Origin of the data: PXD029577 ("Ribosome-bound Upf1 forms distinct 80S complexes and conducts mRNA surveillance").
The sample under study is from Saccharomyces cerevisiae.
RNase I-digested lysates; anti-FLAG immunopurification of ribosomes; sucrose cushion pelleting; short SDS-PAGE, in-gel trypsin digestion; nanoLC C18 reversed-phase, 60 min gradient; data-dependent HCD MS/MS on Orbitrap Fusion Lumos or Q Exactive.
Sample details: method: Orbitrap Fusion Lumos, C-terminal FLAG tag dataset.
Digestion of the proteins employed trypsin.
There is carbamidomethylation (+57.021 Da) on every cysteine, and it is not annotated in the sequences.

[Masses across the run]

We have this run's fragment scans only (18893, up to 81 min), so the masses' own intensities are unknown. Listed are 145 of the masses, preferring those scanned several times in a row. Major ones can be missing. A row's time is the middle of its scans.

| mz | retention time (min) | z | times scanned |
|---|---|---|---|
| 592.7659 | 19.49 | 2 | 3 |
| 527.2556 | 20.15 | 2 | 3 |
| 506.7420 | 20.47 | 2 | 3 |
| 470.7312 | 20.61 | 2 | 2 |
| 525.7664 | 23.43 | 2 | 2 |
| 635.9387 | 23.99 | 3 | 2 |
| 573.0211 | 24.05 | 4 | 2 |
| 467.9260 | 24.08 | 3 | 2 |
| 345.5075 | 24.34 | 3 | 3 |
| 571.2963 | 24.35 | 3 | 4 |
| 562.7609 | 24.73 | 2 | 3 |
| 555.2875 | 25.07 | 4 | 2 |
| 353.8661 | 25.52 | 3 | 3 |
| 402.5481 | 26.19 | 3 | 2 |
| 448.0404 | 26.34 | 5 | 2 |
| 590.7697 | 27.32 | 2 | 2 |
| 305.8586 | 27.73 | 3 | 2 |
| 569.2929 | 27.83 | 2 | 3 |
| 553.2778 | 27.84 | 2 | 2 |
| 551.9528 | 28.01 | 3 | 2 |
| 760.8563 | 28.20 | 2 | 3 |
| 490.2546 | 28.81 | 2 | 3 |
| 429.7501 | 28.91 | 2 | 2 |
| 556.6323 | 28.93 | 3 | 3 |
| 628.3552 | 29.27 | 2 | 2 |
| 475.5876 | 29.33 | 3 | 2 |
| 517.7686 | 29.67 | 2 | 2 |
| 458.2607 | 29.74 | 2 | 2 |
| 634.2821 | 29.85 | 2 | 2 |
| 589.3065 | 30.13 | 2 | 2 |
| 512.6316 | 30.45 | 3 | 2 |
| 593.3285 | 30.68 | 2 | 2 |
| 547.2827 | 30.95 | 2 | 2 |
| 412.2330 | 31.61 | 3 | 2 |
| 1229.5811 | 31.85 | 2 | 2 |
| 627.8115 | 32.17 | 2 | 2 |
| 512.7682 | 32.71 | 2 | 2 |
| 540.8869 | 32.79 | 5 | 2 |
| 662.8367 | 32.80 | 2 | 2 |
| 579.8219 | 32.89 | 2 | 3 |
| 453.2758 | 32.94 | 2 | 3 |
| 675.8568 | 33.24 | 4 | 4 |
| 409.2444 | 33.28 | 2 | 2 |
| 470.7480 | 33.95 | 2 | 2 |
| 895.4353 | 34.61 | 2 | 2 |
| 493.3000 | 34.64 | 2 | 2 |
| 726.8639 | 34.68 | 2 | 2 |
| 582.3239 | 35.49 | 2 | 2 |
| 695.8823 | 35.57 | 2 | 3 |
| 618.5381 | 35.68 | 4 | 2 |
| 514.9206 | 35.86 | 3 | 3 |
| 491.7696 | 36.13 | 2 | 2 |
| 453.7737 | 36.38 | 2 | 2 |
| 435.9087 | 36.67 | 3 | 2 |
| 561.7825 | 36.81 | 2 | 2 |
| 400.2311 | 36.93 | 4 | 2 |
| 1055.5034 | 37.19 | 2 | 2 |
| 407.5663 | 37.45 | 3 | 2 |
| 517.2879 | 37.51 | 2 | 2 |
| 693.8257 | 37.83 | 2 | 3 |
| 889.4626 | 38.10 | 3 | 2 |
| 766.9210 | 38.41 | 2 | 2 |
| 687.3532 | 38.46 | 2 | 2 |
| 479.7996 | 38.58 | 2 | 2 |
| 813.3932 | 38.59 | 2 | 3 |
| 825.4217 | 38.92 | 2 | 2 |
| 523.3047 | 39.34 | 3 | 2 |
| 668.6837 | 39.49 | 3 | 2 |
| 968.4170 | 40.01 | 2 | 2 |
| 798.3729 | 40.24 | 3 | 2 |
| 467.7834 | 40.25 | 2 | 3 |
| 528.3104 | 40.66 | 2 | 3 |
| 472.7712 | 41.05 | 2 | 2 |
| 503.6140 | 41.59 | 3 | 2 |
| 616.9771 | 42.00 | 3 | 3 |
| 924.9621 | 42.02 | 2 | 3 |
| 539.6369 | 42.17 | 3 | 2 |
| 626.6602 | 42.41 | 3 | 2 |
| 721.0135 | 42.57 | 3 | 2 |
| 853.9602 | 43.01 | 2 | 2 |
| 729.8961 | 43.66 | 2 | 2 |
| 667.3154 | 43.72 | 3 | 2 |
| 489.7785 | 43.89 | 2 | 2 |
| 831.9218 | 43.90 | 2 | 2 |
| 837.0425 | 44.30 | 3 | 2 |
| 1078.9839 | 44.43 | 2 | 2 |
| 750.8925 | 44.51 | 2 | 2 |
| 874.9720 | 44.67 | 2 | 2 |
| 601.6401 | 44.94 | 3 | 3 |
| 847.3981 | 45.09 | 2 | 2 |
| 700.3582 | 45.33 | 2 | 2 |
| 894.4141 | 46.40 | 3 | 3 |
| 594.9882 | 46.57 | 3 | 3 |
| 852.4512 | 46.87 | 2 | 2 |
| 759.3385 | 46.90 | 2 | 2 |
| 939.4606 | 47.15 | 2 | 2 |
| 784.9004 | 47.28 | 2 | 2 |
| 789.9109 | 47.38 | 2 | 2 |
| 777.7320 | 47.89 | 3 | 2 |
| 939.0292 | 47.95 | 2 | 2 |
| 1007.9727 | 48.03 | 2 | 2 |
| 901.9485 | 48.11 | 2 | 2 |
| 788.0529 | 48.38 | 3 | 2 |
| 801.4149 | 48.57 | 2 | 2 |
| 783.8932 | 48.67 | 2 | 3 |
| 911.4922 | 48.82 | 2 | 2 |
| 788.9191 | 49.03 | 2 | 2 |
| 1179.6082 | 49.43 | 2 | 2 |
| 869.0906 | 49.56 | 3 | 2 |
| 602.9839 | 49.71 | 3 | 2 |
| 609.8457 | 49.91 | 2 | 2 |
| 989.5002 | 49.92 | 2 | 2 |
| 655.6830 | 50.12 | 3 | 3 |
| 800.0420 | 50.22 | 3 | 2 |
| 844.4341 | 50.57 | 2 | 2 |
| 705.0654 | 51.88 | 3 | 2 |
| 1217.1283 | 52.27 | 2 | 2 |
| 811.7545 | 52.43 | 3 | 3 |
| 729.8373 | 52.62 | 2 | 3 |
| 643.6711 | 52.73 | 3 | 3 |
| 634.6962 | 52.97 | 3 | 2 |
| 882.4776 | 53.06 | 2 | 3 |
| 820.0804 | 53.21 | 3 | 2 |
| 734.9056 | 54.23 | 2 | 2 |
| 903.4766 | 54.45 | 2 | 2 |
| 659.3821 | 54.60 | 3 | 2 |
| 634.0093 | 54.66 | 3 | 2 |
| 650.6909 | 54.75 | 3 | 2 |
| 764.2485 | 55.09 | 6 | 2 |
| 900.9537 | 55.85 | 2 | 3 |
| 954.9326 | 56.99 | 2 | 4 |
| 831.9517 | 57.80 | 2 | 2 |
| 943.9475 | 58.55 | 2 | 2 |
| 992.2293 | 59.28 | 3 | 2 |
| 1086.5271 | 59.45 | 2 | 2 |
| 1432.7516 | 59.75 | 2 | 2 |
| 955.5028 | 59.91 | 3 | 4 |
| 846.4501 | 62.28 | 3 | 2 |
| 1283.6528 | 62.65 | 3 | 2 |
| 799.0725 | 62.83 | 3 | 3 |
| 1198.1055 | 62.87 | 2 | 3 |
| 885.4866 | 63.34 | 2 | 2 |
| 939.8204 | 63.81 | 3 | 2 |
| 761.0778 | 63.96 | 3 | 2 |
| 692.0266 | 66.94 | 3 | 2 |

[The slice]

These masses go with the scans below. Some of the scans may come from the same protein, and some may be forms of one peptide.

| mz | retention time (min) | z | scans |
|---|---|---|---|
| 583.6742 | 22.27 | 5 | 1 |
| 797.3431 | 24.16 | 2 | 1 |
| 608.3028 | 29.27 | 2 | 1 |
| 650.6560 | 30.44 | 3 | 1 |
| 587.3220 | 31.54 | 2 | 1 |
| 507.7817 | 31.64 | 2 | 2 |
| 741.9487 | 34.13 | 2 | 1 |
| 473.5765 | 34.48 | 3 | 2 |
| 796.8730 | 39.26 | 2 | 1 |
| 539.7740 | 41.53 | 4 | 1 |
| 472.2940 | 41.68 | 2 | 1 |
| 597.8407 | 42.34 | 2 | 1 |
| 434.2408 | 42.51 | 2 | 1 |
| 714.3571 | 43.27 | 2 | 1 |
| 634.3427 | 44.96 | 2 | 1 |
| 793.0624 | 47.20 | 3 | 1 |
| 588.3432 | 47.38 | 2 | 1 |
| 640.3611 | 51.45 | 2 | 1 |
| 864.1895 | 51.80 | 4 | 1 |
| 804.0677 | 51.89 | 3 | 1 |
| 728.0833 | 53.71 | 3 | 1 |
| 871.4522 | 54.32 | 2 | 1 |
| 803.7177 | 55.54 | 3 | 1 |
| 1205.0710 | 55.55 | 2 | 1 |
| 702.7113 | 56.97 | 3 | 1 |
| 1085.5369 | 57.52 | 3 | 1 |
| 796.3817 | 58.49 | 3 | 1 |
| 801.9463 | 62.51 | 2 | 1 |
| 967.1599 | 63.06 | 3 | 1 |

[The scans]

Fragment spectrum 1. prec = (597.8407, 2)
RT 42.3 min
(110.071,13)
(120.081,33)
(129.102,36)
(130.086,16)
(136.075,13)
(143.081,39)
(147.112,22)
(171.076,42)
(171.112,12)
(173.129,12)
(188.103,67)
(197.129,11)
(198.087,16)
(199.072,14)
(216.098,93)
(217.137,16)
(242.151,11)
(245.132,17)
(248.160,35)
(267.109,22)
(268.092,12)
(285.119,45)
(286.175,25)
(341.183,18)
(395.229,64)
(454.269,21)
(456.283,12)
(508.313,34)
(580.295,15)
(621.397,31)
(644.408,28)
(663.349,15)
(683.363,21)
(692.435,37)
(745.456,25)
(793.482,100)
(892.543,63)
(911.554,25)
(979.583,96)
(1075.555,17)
Peak annotations: {"120.081": "imm(F)", "129.102": "y1-H2O", "130.086": "y1-NH3", "147.112": "y1", "188.103": "a2", "198.087": "b2-H2O", "199.072": "b2-NH3", "216.098": "b2", "248.160": "y2", "285.119": "b3-H2O", "286.175": "int TAL", "395.229": "y3", "508.313": "y4", "621.397": "y5", "692.435": "y6", "793.482": "y7", "892.543": "y8", "979.583": "y9"}
Peptide: NTSVTALIFTK
Certainty: very strong
Other possibilities: none

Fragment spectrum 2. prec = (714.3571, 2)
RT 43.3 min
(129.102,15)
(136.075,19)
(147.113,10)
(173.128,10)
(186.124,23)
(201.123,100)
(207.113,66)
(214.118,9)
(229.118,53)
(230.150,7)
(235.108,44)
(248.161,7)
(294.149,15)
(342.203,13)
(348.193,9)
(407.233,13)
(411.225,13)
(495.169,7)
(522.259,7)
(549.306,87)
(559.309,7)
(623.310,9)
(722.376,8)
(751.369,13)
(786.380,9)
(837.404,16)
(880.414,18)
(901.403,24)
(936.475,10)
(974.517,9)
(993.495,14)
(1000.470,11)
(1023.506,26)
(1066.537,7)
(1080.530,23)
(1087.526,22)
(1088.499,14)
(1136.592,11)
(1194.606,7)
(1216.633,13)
Peak annotations: {"129.102": "y1-H2O", "147.113": "y1", "207.113": "a2", "230.150": "y2-H2O", "235.108": "b2", "248.161": "y2", "348.193": "b3", "549.306": "y5", "751.369": "y7", "880.414": "y8", "993.495": "y9", "1080.530": "y10"}
Peptide: SFLSLESDPGFTK
Certainty: very strong
Other possibilities: none
Looks chimeric with: DILSVDYTDIM(ox)K (2+, m/z 714.85): b2 229.118, y2 294.149, b3 342.203, y3 407.233, y4 522.259, y5 623.310, y6 786.380, y7 901.403, y8 1000.470

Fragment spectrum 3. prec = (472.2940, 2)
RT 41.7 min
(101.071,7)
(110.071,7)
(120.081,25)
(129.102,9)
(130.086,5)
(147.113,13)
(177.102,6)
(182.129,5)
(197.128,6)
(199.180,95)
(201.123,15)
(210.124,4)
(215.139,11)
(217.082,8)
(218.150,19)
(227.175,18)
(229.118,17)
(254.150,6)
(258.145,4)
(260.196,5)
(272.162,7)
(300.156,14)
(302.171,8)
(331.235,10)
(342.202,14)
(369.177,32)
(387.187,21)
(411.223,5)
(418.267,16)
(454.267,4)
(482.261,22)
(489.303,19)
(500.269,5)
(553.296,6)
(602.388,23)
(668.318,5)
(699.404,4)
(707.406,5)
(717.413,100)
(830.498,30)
Peak annotations: {"129.102": "y1-H2O", "130.086": "y1-NH3", "147.113": "y1", "199.180": "a2", "201.123": "y2-NH3", "218.150": "y2", "227.175": "b2", "229.118": "int LD", "254.150": "int LAS-H2O", "272.162": "int LAS", "300.156": "int DLA", "331.235": "y3", "342.202": "b3", "387.187": "int DLAS", "418.267": "y4", "489.303": "y5", "602.388": "y6", "699.404": "y7-H2O", "717.413": "y7", "830.498": "y8"}
Peptide: LLDLASIAK
Certainty: very strong
Other possibilities: none

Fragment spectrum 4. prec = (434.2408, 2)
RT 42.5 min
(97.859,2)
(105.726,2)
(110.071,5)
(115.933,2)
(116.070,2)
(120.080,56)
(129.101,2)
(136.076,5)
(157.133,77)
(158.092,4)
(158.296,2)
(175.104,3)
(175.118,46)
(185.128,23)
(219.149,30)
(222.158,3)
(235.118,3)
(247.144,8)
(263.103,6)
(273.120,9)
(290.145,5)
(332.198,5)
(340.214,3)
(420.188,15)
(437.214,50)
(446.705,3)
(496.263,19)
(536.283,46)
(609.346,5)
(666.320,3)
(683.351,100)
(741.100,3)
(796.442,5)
Peak annotations: {"120.080": "imm(F)", "157.133": "a2", "158.092": "y1-NH3", "175.118": "y1", "185.128": "b2", "219.149": "int FV-CO", "247.144": "int FV", "263.103": "int FD", "273.120": "y2-NH3", "290.145": "y2", "332.198": "b3", "420.188": "y3-NH3", "437.214": "y3", "536.283": "y4", "666.320": "y5-NH3", "683.351": "y5", "796.442": "y6"}
Peptide: ALFVFDR
Certainty: very strong
Other possibilities: none

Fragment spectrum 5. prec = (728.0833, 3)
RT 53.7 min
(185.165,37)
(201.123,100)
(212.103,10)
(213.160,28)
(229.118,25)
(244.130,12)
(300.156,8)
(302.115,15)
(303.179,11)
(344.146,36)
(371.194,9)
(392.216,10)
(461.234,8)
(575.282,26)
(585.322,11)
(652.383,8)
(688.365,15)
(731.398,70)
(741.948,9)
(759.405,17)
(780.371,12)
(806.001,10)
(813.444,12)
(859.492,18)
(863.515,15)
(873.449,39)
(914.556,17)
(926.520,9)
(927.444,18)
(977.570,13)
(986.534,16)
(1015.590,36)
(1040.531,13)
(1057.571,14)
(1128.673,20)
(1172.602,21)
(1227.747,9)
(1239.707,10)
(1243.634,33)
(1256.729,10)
Peak annotations: {"201.123": "a2", "229.118": "b2", "244.130": "int DK", "344.146": "b3", "392.216": "y4", "731.398": "y7", "741.948": "y14²⁺", "806.001": "y15²⁺", "813.444": "b7", "859.492": "y8", "863.515": "y16²⁺", "926.520": "b8", "977.570": "y18²⁺", "1015.590": "y10", "1128.673": "y11", "1239.707": "y12-NH3", "1256.729": "y12"}
Peptide: DIDIDKLIQLGVKPLESSAK
Certainty: very strong
Other possibilities: none

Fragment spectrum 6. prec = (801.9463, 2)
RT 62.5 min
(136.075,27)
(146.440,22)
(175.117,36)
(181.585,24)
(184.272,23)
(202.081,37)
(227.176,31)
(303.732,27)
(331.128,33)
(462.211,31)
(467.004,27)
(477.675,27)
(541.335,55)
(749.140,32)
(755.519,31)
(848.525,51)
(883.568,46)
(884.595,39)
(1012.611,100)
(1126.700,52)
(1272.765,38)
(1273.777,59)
Peak annotations: {"175.117": "y1", "202.081": "b2", "331.128": "b3", "755.519": "y6", "883.568": "y7", "1012.611": "y8", "1272.765": "y10", "1273.777": "y10+i"}
Peptide: NSEFLEQLQLLLR
Certainty: very strong
Other possibilities: none

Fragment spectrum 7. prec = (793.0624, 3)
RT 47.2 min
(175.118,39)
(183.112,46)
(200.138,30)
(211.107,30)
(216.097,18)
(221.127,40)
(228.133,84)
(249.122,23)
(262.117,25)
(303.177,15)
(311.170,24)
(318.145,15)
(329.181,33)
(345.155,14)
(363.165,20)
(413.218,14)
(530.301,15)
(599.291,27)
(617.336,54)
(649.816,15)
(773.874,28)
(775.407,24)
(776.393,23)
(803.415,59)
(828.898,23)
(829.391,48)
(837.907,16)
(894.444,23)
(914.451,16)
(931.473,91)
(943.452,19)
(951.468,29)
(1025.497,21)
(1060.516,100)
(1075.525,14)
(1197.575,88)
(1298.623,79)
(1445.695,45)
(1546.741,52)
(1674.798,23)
Peak annotations: {"175.118": "y1", "200.138": "a2", "211.107": "b2-NH3", "216.097": "int NT", "221.127": "int TF-CO", "228.133": "b2", "249.122": "int TF", "262.117": "int FN", "303.177": "y2", "311.170": "b3-H2O", "329.181": "b3", "345.155": "int NTF-H2O", "363.165": "int NTF", "530.301": "y4", "599.291": "y9²⁺", "617.336": "y5", "649.816": "y10²⁺", "773.874": "y12²⁺", "803.415": "y6", "828.898": "y13-H2O²⁺", "829.391": "y13-NH3²⁺", "837.907": "y13²⁺", "894.444": "y14²⁺", "914.451": "y7-NH3", "931.473": "y7", "951.468": "y15²⁺", "1060.516": "y8", "1075.525": "y17²⁺", "1197.575": "y9", "1298.623": "y10", "1445.695": "y11", "1546.741": "y12", "1674.798": "y13"}
Peptide: LNTFNLQTFTHEQWSNIQR
Certainty: very strong
Other possibilities: none

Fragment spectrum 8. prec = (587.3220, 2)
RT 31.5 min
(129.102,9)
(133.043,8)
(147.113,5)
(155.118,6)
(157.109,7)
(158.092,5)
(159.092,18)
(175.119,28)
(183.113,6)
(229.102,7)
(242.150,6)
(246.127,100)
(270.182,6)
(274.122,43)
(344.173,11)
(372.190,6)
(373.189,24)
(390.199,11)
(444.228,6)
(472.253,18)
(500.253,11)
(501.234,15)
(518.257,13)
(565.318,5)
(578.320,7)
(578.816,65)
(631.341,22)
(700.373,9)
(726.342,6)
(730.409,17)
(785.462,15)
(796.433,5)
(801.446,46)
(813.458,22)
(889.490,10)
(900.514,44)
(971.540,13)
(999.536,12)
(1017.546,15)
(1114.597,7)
Peak annotations: {"129.102": "y1-H2O", "133.043": "a1", "147.113": "y1", "242.150": "int IQ", "246.127": "a2", "270.182": "int VAV", "274.122": "b2", "372.190": "y3-H2O", "373.189": "b3", "390.199": "y3", "444.228": "b4", "501.234": "y4-NH3", "518.257": "y4", "631.341": "y5", "730.409": "y6", "801.446": "y7", "900.514": "y8"}
Peptide: CLVAVIQQDK
Certainty: strong
Other possibilities: none

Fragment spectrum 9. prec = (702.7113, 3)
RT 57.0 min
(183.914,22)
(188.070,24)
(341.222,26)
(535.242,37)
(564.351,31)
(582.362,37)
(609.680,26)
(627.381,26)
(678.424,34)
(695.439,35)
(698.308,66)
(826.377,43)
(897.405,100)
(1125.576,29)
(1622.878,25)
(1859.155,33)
Peak annotations: {"535.242": "y5", "564.351": "b5-H2O", "582.362": "b5", "678.424": "b6-NH3", "695.439": "b6", "698.308": "y6", "826.377": "y7", "897.405": "y8"}
Peptide: QLLLNILNSSIAQYSGSER
Certainty: strong
Other possibilities: none

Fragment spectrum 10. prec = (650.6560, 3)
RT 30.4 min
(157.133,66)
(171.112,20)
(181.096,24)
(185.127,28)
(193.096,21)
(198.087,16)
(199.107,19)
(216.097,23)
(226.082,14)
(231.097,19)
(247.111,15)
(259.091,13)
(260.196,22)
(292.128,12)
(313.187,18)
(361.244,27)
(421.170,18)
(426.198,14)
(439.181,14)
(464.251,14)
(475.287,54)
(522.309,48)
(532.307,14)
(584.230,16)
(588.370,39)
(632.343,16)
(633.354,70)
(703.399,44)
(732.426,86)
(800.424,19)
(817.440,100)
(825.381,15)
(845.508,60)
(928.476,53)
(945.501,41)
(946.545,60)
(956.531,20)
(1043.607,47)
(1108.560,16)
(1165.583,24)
Peak annotations: {"157.133": "a2", "185.127": "b2", "198.087": "int TN-H2O", "216.097": "int TN", "260.196": "y2", "292.128": "int YQ", "313.187": "b3", "361.244": "y3", "464.251": "y8-H2O²⁺", "475.287": "y4", "588.370": "y5", "703.399": "y6", "817.440": "y7", "825.381": "b9-NH3", "928.476": "y8-NH3", "945.501": "y8", "1108.560": "y9", "1165.583": "y10"}
Peptide: ALQGATNEGYQNDINTIK
Certainty: very strong
Other possibilities: none
Looks chimeric with: EEPTIVTASNLK (2+, m/z 651.35): b2 259.091, y5 532.307, y6 633.354, y7 732.426, y8 845.508, y10 1043.607

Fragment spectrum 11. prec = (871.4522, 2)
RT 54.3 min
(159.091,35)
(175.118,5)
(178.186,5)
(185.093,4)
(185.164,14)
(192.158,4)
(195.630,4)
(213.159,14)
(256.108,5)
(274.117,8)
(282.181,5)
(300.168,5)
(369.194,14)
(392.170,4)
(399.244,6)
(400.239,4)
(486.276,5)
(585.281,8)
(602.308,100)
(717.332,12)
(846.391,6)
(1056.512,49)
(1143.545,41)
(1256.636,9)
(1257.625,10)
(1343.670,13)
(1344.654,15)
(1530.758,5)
Peak annotations: {"159.091": "imm(W)", "175.118": "y1", "185.093": "int SP", "185.164": "a2", "213.159": "b2", "256.108": "int WS-H2O", "274.117": "int WS", "392.170": "y3", "399.244": "b3", "486.276": "b4", "585.281": "y5-NH3", "602.308": "y5", "717.332": "y6", "846.391": "y7", "1056.512": "y9", "1143.545": "y10", "1256.636": "y11", "1343.670": "y12"}
Peptide: VLWSLSPLEDPLGCR
Certainty: very strong
Other possibilities: none

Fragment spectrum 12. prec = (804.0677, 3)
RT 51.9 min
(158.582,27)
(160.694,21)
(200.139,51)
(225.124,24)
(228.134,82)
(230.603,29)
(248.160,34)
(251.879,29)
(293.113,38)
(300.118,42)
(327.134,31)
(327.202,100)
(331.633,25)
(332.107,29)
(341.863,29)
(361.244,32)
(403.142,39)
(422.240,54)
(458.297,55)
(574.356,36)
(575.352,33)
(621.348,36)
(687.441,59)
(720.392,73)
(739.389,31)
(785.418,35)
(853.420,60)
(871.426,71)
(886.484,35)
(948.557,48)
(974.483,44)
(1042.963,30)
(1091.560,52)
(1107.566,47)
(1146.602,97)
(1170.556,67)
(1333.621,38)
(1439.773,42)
Peak annotations: {"225.124": "b2-H2O", "248.160": "y2", "300.118": "int PSD", "327.202": "int INV", "361.244": "y3", "574.356": "y5", "621.348": "b5", "687.441": "y6", "853.420": "b7-H2O", "871.426": "b7", "948.557": "y8", "1170.556": "b10", "1333.621": "b11"}
Peptide: ELIQHYSPSDYENFINVLTK
Certainty: strong
Other possibilities: none

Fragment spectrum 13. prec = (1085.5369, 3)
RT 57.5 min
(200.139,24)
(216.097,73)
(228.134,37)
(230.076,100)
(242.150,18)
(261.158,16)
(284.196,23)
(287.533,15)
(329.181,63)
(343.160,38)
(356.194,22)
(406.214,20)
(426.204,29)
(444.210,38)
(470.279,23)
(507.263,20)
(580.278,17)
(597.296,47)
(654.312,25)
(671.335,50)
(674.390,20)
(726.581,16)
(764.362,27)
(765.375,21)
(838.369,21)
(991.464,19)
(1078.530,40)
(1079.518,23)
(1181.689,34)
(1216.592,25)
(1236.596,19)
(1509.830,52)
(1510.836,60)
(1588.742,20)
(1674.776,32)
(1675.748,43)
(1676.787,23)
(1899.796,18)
Peak annotations: {"230.076": "b2", "329.181": "int NLT", "343.160": "b3", "356.194": "int QLN", "406.214": "y3", "426.204": "b4-H2O", "444.210": "b4", "507.263": "y4", "654.312": "b6-NH3", "671.335": "b6", "764.362": "y6", "1078.530": "y9", "1079.518": "precursor-H2O³⁺"}
Peptide: DNLTNLLSQLNIQLSQDEHSQVEQTCVK
Certainty: strong
Other possibilities: none

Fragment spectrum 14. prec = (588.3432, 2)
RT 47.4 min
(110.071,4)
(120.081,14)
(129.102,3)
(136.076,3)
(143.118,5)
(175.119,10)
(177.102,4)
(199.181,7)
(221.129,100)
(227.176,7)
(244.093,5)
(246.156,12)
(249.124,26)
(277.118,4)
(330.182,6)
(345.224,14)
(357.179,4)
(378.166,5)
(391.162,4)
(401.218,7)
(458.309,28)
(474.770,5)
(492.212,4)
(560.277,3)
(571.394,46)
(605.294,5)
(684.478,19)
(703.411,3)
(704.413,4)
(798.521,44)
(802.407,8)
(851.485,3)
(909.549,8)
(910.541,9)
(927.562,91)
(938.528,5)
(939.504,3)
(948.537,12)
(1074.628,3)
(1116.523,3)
Peak annotations: {"120.081": "imm(F)", "175.119": "y1", "199.181": "int LL-CO", "221.129": "a2", "227.176": "int LL", "244.093": "int EN", "246.156": "y2", "249.124": "b2", "277.118": "int FE", "345.224": "y3", "357.179": "int ENL", "378.166": "b3", "391.162": "int FEN", "458.309": "y4", "492.212": "b4", "571.394": "y5", "605.294": "b5", "684.478": "y6", "798.521": "y7", "909.549": "y8-H2O", "910.541": "y8-NH3", "927.562": "y8", "1074.628": "y9"}
Peptide: TFENLLLVAR
Certainty: very strong
Other possibilities: none

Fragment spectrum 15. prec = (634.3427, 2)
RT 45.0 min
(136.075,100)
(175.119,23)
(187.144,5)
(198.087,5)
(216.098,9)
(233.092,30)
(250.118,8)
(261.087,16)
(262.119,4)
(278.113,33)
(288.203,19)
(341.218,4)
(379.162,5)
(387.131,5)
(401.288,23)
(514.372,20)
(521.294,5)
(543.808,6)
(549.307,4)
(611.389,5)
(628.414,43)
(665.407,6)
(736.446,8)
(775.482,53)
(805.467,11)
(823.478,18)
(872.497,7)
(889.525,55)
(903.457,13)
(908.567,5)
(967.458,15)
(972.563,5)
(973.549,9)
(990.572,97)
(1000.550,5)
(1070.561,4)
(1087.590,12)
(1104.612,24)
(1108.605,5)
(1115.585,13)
Peak annotations: {"136.075": "imm(Y)", "175.119": "y1", "198.087": "int NT-H2O", "216.098": "int NT", "250.118": "a2", "261.087": "b2-NH3", "262.119": "int NF", "278.113": "b2", "288.203": "y2", "341.218": "int NLL", "379.162": "b3", "401.288": "y3", "514.372": "y4", "543.808": "y9-H2O²⁺", "611.389": "y5-NH3", "628.414": "y5", "775.482": "y6", "872.497": "y7-NH3", "889.525": "y7", "972.563": "y8-H2O", "973.549": "y8-NH3", "990.572": "y8", "1087.590": "y9-NH3", "1104.612": "y9"}
Peptide: YNTNFNLLLR
Certainty: very strong
Other possibilities: none

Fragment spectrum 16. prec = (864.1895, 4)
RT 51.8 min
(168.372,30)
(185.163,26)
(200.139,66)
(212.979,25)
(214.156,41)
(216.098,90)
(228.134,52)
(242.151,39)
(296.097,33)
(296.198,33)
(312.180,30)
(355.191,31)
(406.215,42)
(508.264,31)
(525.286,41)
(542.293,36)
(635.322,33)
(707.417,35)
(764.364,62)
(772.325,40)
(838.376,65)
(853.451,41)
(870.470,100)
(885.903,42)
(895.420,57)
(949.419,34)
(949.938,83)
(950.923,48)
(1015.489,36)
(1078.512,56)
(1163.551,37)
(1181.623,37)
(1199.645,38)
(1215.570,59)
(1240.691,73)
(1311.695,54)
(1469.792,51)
Compared with scan 13, the neutral mass is about 199.14 Da heavier. Recurring here: scan 13's y3, y6 and y9. Moved by the same mass: that scan's b3 to 542.293 (b5 here), b6 to 870.470 (b8 here).
Peak annotations: {"200.139": "b2", "406.215": "y3", "542.293": "b5", "635.322": "y5", "764.364": "y6", "853.451": "b8-NH3", "870.470": "b8", "885.903": "y15-NH3²⁺", "949.938": "y16-NH3²⁺", "1078.512": "y9", "1181.623": "b11-NH3", "1215.570": "y10"}
Peptide: AKDNLTNLLSQLNIQLSQDEHSQVEQTCVK
Certainty: strong
Other possibilities: none

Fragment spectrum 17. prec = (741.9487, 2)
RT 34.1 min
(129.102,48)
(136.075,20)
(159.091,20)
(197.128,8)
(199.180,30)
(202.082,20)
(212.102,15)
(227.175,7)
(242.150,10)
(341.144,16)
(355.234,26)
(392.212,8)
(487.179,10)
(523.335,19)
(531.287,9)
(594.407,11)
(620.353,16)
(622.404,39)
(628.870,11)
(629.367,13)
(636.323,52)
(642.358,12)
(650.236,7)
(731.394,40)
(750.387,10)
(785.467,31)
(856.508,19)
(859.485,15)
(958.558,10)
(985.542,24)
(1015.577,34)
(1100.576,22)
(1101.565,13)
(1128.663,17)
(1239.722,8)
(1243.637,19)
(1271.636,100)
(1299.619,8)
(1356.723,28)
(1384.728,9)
Compared with scan 5, the neutral mass is about 699.35 Da lighter. The peaks in common include scan 5's y4, y7, y8, y10 and y11. Shifted by that mass: that scan's b8 to 227.175 (b2 here).
Peak annotations: {"129.102": "y1-H2O", "199.180": "a2", "227.175": "b2", "355.234": "b3", "392.212": "y4", "620.353": "y12-NH3²⁺", "628.870": "y12²⁺", "629.367": "y12²⁺+i", "731.394": "y7", "859.485": "y8", "958.558": "y9", "1015.577": "y10", "1128.663": "y11"}
Peptide: LIQLGVKPLESSAK
Certainty: very strong
Other possibilities: none

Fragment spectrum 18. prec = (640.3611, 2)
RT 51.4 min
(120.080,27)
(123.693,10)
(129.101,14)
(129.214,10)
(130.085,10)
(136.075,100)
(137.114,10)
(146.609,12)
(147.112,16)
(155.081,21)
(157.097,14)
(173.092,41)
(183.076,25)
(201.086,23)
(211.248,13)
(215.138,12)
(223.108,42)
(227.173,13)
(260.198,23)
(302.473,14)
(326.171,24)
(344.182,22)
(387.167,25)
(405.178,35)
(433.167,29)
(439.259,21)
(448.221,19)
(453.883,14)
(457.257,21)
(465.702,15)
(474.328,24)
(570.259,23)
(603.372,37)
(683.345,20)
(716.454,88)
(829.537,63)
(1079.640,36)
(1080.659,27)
Peak annotations: {"129.101": "y1-H2O", "130.085": "y1-NH3", "136.075": "imm(Y)", "147.112": "y1", "173.092": "a2", "183.076": "b2-H2O", "201.086": "b2", "215.138": "int TI", "227.173": "int LL", "260.198": "y2", "326.171": "int LET-H2O", "344.182": "int LET", "433.167": "b4-H2O", "474.328": "y4", "603.372": "y5", "716.454": "y6", "829.537": "y7", "1079.640": "y9"}
Peptide: EASYLLETILK
Certainty: very strong
Other possibilities: none

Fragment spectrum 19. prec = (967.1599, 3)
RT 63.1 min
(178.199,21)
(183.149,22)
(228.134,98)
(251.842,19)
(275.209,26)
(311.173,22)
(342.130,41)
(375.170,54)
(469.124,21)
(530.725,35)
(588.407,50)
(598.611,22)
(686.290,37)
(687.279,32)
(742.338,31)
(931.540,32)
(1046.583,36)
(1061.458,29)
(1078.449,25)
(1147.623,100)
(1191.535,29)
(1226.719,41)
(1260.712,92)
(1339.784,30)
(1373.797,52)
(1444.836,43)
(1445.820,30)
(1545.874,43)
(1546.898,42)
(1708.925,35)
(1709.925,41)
Peak annotations: {"228.134": "b2", "275.209": "y2", "311.173": "b3-CH4SO", "342.130": "int PDE", "375.170": "b3", "588.407": "y5", "931.540": "y8", "1046.583": "y9", "1078.449": "b9", "1147.623": "y10", "1191.535": "b10", "1260.712": "y11", "1373.797": "y12", "1444.836": "y13", "1545.874": "y14", "1708.925": "y15", "1709.925": "y15+i"}
Peptide: LNM(ox)PDEFNTLYTAIITDDLDTVLKK
Certainty: very strong
Other possibilities: none

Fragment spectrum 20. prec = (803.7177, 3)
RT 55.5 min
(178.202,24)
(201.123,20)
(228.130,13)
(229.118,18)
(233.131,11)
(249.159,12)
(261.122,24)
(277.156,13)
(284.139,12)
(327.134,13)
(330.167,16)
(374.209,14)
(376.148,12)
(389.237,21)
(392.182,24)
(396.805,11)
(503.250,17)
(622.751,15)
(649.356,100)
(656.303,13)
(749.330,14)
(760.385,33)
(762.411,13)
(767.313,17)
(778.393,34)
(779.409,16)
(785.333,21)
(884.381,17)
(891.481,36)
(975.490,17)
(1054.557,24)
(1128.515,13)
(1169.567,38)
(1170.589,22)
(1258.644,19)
Peak annotations: {"201.123": "a2", "229.118": "b2", "249.159": "int YL-CO", "261.122": "int PY", "277.156": "int YL", "327.134": "int YY", "330.167": "int TEV", "374.209": "int PYI", "389.237": "y3", "392.182": "b3", "503.250": "int YLEP", "649.356": "y5", "656.303": "b5", "760.385": "y6-H2O", "767.313": "b6-H2O", "778.393": "y6", "785.333": "b6", "891.481": "y7", "1054.557": "y8", "1169.567": "y9"}
Peptide: LDYYTEVQDLDYLEPYIEK
Certainty: very strong
Other possibilities: none

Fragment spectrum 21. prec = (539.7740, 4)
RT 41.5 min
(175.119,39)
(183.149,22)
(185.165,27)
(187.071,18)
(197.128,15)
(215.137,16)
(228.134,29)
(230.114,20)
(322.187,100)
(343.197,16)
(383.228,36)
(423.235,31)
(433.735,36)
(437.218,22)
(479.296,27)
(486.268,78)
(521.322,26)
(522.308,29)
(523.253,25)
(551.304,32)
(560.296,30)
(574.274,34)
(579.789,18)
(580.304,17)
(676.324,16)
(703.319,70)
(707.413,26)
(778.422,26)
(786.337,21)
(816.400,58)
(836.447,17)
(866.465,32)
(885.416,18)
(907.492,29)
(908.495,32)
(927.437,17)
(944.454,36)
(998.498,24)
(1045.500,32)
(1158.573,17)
Peak annotations: {"175.119": "y1", "187.071": "int DA", "197.128": "int LT-H2O", "215.137": "int LT", "228.134": "b2", "230.114": "int TQ", "322.187": "y2", "343.197": "int LTQ", "437.218": "y3", "523.253": "y8²⁺", "574.274": "y4", "579.789": "y9²⁺", "703.319": "y5", "816.400": "y6", "927.437": "y7-NH3", "944.454": "y7", "998.498": "b9", "1045.500": "y8", "1158.573": "y9"}
Peptide: INNENKDAVLTQIEHDFR
Certainty: very strong
Other possibilities: none

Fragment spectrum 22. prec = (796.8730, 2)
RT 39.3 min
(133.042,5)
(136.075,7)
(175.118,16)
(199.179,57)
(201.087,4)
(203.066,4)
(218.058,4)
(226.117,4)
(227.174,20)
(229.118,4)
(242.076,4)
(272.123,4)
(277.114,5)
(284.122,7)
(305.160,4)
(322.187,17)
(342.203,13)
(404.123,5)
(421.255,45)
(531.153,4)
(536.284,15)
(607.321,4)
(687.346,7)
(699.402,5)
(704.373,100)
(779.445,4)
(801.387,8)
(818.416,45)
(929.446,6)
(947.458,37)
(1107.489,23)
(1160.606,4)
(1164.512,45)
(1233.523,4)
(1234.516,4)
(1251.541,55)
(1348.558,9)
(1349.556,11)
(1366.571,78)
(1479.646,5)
Peak annotations: {"133.042": "imm(C(cam))", "175.118": "y1", "199.179": "a2", "203.066": "int DS", "218.058": "int GC", "227.174": "b2", "229.118": "int LD", "284.122": "int PAD", "305.160": "y2-NH3", "322.187": "y2", "342.203": "b3", "404.123": "int CEN", "421.255": "y3", "536.284": "y4", "607.321": "y5", "687.346": "y6-NH3", "704.373": "y6", "801.387": "y7-NH3", "818.416": "y7", "929.446": "y8-H2O", "947.458": "y8", "1107.489": "y9", "1164.512": "y10", "1233.523": "y11-H2O", "1234.516": "y11-NH3", "1251.541": "y11", "1348.558": "y12-H2O", "1349.556": "y12-H2O+i", "1366.571": "y12", "1479.646": "y13"}
Peptide: LLDSGCENPADVFR
Certainty: very strong
Other possibilities: none

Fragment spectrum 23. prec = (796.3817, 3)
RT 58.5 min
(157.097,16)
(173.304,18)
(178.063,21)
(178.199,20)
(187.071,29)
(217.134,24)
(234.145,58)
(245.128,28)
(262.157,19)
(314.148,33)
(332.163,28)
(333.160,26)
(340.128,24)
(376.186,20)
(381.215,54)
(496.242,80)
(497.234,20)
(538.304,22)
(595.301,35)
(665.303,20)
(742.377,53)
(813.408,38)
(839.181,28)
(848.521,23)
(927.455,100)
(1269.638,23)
Peak annotations: {"187.071": "b2", "217.134": "int PF-CO", "234.145": "y2", "245.128": "int PF", "314.148": "int SPF-H2O", "332.163": "int SPF", "381.215": "y3", "496.242": "y4", "595.301": "y5", "742.377": "y6", "813.408": "y7", "927.455": "y8"}
Peptide: ADSPFSLICQNNLNAFVDFSK
Certainty: strong
Other possibilities: none

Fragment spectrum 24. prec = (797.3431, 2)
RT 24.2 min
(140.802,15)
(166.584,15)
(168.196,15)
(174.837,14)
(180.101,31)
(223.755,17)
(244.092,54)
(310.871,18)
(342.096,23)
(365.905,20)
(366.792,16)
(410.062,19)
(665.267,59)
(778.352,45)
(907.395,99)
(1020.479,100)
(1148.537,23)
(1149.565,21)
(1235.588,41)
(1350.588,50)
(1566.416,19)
Peak annotations: {"244.092": "b2", "342.096": "b3-NH3", "665.267": "y5", "778.352": "y6", "907.395": "y7", "1020.479": "y8", "1148.537": "y9", "1350.588": "y11"}
Peptide: DQDSQIELSCNER
Certainty: very strong
Other possibilities: none

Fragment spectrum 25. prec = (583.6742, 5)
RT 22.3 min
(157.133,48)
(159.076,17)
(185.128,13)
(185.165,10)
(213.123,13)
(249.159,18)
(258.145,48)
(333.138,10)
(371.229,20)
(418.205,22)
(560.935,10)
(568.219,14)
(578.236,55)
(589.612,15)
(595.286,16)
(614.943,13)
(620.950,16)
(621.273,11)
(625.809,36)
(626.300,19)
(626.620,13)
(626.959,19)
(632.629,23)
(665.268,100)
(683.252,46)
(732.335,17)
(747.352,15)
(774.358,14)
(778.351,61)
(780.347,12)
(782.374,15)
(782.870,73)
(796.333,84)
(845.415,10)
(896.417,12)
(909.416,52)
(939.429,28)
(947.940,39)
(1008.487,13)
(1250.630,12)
Peak annotations: {"157.133": "int LA-CO", "159.076": "int AS", "185.128": "int LA", "249.159": "a2", "258.145": "int EK", "333.138": "y5²⁺", "418.205": "y3", "578.236": "y4", "589.612": "b15³⁺", "665.268": "y5", "778.351": "y6", "939.429": "b16-NH3²⁺", "947.940": "b16²⁺"}
Peptide: IYQHLASHNEKDQDSQIELSCNER
Certainty: strong
Other possibilities: none

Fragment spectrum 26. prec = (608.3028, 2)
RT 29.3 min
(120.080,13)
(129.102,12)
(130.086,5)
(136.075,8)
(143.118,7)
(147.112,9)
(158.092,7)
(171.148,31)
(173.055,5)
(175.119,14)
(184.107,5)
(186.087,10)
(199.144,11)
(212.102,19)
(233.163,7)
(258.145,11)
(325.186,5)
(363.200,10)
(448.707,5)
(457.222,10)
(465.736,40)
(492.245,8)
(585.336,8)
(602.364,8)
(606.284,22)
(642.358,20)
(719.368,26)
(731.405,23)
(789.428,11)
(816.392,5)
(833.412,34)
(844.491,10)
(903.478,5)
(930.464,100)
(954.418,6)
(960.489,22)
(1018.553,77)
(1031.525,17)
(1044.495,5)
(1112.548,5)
Peak annotations: {"158.092": "y1-NH3", "173.055": "b2", "175.119": "y1", "184.107": "int PN-CO", "212.102": "int PN", "258.145": "a3", "325.186": "int LPN", "363.200": "y3", "457.222": "y8-NH3²⁺", "465.736": "y8²⁺", "492.245": "y4", "606.284": "y5", "719.368": "y6", "816.392": "y7-NH3", "833.412": "y7", "930.464": "y8"}
Peptide: DGLPNLNESTR
Certainty: very strong
Other possibilities: none

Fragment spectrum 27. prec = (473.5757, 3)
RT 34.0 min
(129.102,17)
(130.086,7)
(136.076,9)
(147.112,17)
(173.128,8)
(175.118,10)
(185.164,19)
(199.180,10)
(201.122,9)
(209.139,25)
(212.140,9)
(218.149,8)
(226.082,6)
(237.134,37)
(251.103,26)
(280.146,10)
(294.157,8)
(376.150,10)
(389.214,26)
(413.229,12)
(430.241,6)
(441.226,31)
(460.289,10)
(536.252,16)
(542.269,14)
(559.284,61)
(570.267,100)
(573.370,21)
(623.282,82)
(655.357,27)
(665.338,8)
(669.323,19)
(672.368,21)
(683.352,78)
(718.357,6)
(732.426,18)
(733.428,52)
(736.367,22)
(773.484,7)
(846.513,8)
Peak annotations: {"129.102": "y1-H2O", "130.086": "y1-NH3", "147.112": "y1", "201.122": "y2-NH3", "209.139": "a2", "218.149": "y2", "237.134": "b2", "294.157": "b3", "389.214": "y4", "413.229": "a4", "441.226": "b4", "536.252": "y5", "542.269": "a5", "559.284": "y6-CH4SO", "570.267": "b5", "623.282": "y6", "655.357": "a6", "665.338": "b6-H2O", "672.368": "y7-CH4SO", "683.352": "b6", "718.357": "y7-H2O", "736.367": "y7"}
Peptide: HVGFELLSM(ox)GNAK
Certainty: very strong
Other possibilities: none

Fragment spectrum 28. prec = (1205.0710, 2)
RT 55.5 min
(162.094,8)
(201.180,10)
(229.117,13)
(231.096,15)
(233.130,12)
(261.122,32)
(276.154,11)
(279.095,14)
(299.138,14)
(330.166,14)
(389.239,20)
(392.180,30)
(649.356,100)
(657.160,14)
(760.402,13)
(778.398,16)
The same neutral mass as scan 20, at another charge and at about the same time. Shared peaks include scan 20's b2, b3, y3, y5 and y6.
Peak annotations: {"229.117": "b2", "231.096": "int TE", "233.130": "int PY-CO", "261.122": "int PY", "276.154": "y2", "279.095": "int DY", "330.166": "int TEV", "389.239": "y3", "392.180": "b3", "649.356": "y5", "778.398": "y6"}
Peptide: LDYYTEVQDLDYLEPYIEK
Certainty: strong
Other possibilities: none

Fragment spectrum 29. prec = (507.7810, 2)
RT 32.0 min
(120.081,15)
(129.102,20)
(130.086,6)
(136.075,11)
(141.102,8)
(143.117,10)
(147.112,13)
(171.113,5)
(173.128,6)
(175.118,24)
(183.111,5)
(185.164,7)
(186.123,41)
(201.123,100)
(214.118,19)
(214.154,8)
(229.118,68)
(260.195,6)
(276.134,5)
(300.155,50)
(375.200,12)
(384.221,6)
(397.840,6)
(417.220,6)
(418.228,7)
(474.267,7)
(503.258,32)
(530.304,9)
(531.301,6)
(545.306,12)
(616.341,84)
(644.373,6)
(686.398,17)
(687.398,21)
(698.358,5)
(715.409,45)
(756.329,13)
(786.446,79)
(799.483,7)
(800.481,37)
Peak annotations: {"143.117": "int AV-CO", "171.113": "int AV", "175.118": "y1", "201.123": "a2", "229.118": "b2", "300.155": "b3", "375.200": "y3", "503.258": "y4", "616.341": "y5", "715.409": "y6", "786.446": "y7"}
Peptide: DLAVLQAER
Certainty: very strong
Other possibilities: none

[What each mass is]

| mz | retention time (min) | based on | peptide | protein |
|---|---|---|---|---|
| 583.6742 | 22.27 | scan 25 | IYQHLASHNEKDQDSQIELSCNER | SRP72 |
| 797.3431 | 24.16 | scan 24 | DQDSQIELSCNER | SRP72 |
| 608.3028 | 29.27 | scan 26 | DGLPNLNESTR | TRM732 |
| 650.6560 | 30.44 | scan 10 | ALQGATNEGYQNDINTIK | SRP72 |
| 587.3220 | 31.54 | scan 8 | CLVAVIQQDK | SRP72 |
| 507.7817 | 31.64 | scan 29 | DLAVLQAER | RQC1 |
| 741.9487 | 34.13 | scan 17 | LIQLGVKPLESSAK | SRP72 |
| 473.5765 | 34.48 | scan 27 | HVGFELLSM(ox)GNAK | SRP72 |
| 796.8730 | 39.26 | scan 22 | LLDSGCENPADVFR | SRP72 |
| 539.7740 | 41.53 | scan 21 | INNENKDAVLTQIEHDFR | TRM732 |
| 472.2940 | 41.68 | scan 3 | LLDLASIAK | TRM732 |
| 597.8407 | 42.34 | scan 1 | NTSVTALIFTK | TRM732 |
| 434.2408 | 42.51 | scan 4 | ALFVFDR | RQC1 |
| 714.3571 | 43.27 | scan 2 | SFLSLESDPGFTK | RQC1 |
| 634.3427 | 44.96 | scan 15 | YNTNFNLLLR | SRP72 |
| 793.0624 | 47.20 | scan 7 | LNTFNLQTFTHEQWSNIQR | SRP72 |
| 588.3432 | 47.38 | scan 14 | TFENLLLVAR | TRM732 |
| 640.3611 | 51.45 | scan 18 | EASYLLETILK | TRM732 |
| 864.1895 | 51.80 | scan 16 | AKDNLTNLLSQLNIQLSQDEHSQVEQTCVK | SRP72 |
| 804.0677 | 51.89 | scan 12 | ELIQHYSPSDYENFINVLTK | TRM732 |
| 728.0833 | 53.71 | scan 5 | DIDIDKLIQLGVKPLESSAK | SRP72 |
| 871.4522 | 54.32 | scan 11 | VLWSLSPLEDPLGCR | RQC1 |
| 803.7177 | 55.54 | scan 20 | LDYYTEVQDLDYLEPYIEK | GPN2 |
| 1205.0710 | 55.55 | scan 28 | LDYYTEVQDLDYLEPYIEK | GPN2 |
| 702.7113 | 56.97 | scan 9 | QLLLNILNSSIAQYSGSER | TRM732 |
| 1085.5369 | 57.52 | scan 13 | DNLTNLLSQLNIQLSQDEHSQVEQTCVK | SRP72 |
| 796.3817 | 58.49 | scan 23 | ADSPFSLICQNNLNAFVDFSK | SRP72 |
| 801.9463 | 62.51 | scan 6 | NSEFLEQLQLLLR | TRM732 |
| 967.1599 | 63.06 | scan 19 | LNM(ox)PDEFNTLYTAIITDDLDTVLKK | SRP72 |

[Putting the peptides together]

- Scans 1, 3, 6, 9, 12, 14, 18, 21 and 26: 9 peptides of tRNA (32-2'-O)-methyltransferase regulator TRM732 (TRM732, Q03496). These scans cover residues 29-46, 54-64, 667-677, 775-784, 877-895, 962-970, 1117-1129, 1263-1273 and 1388-1407 of its 1420 residues.
- Scans 2, 4, 11 and 29: 4 peptides of Ribosome quality control complex subunit 1 (RQC1, Q05468). These scans cover residues 172-184, 395-401, 452-466 and 685-693 of its 723 residues.
- Scans 5, 7, 8, 10, 13, 15, 16, 17, 19, 22, 23, 24, 25 and 27: 14 peptides of Signal recognition particle subunit SRP72 (SRP72, P38688). These scans cover residues 2-45, 47-56, 89-113, 141-164, 214-231, 260-290, 297-315, 467-479 and 520-539 of its 640 residues.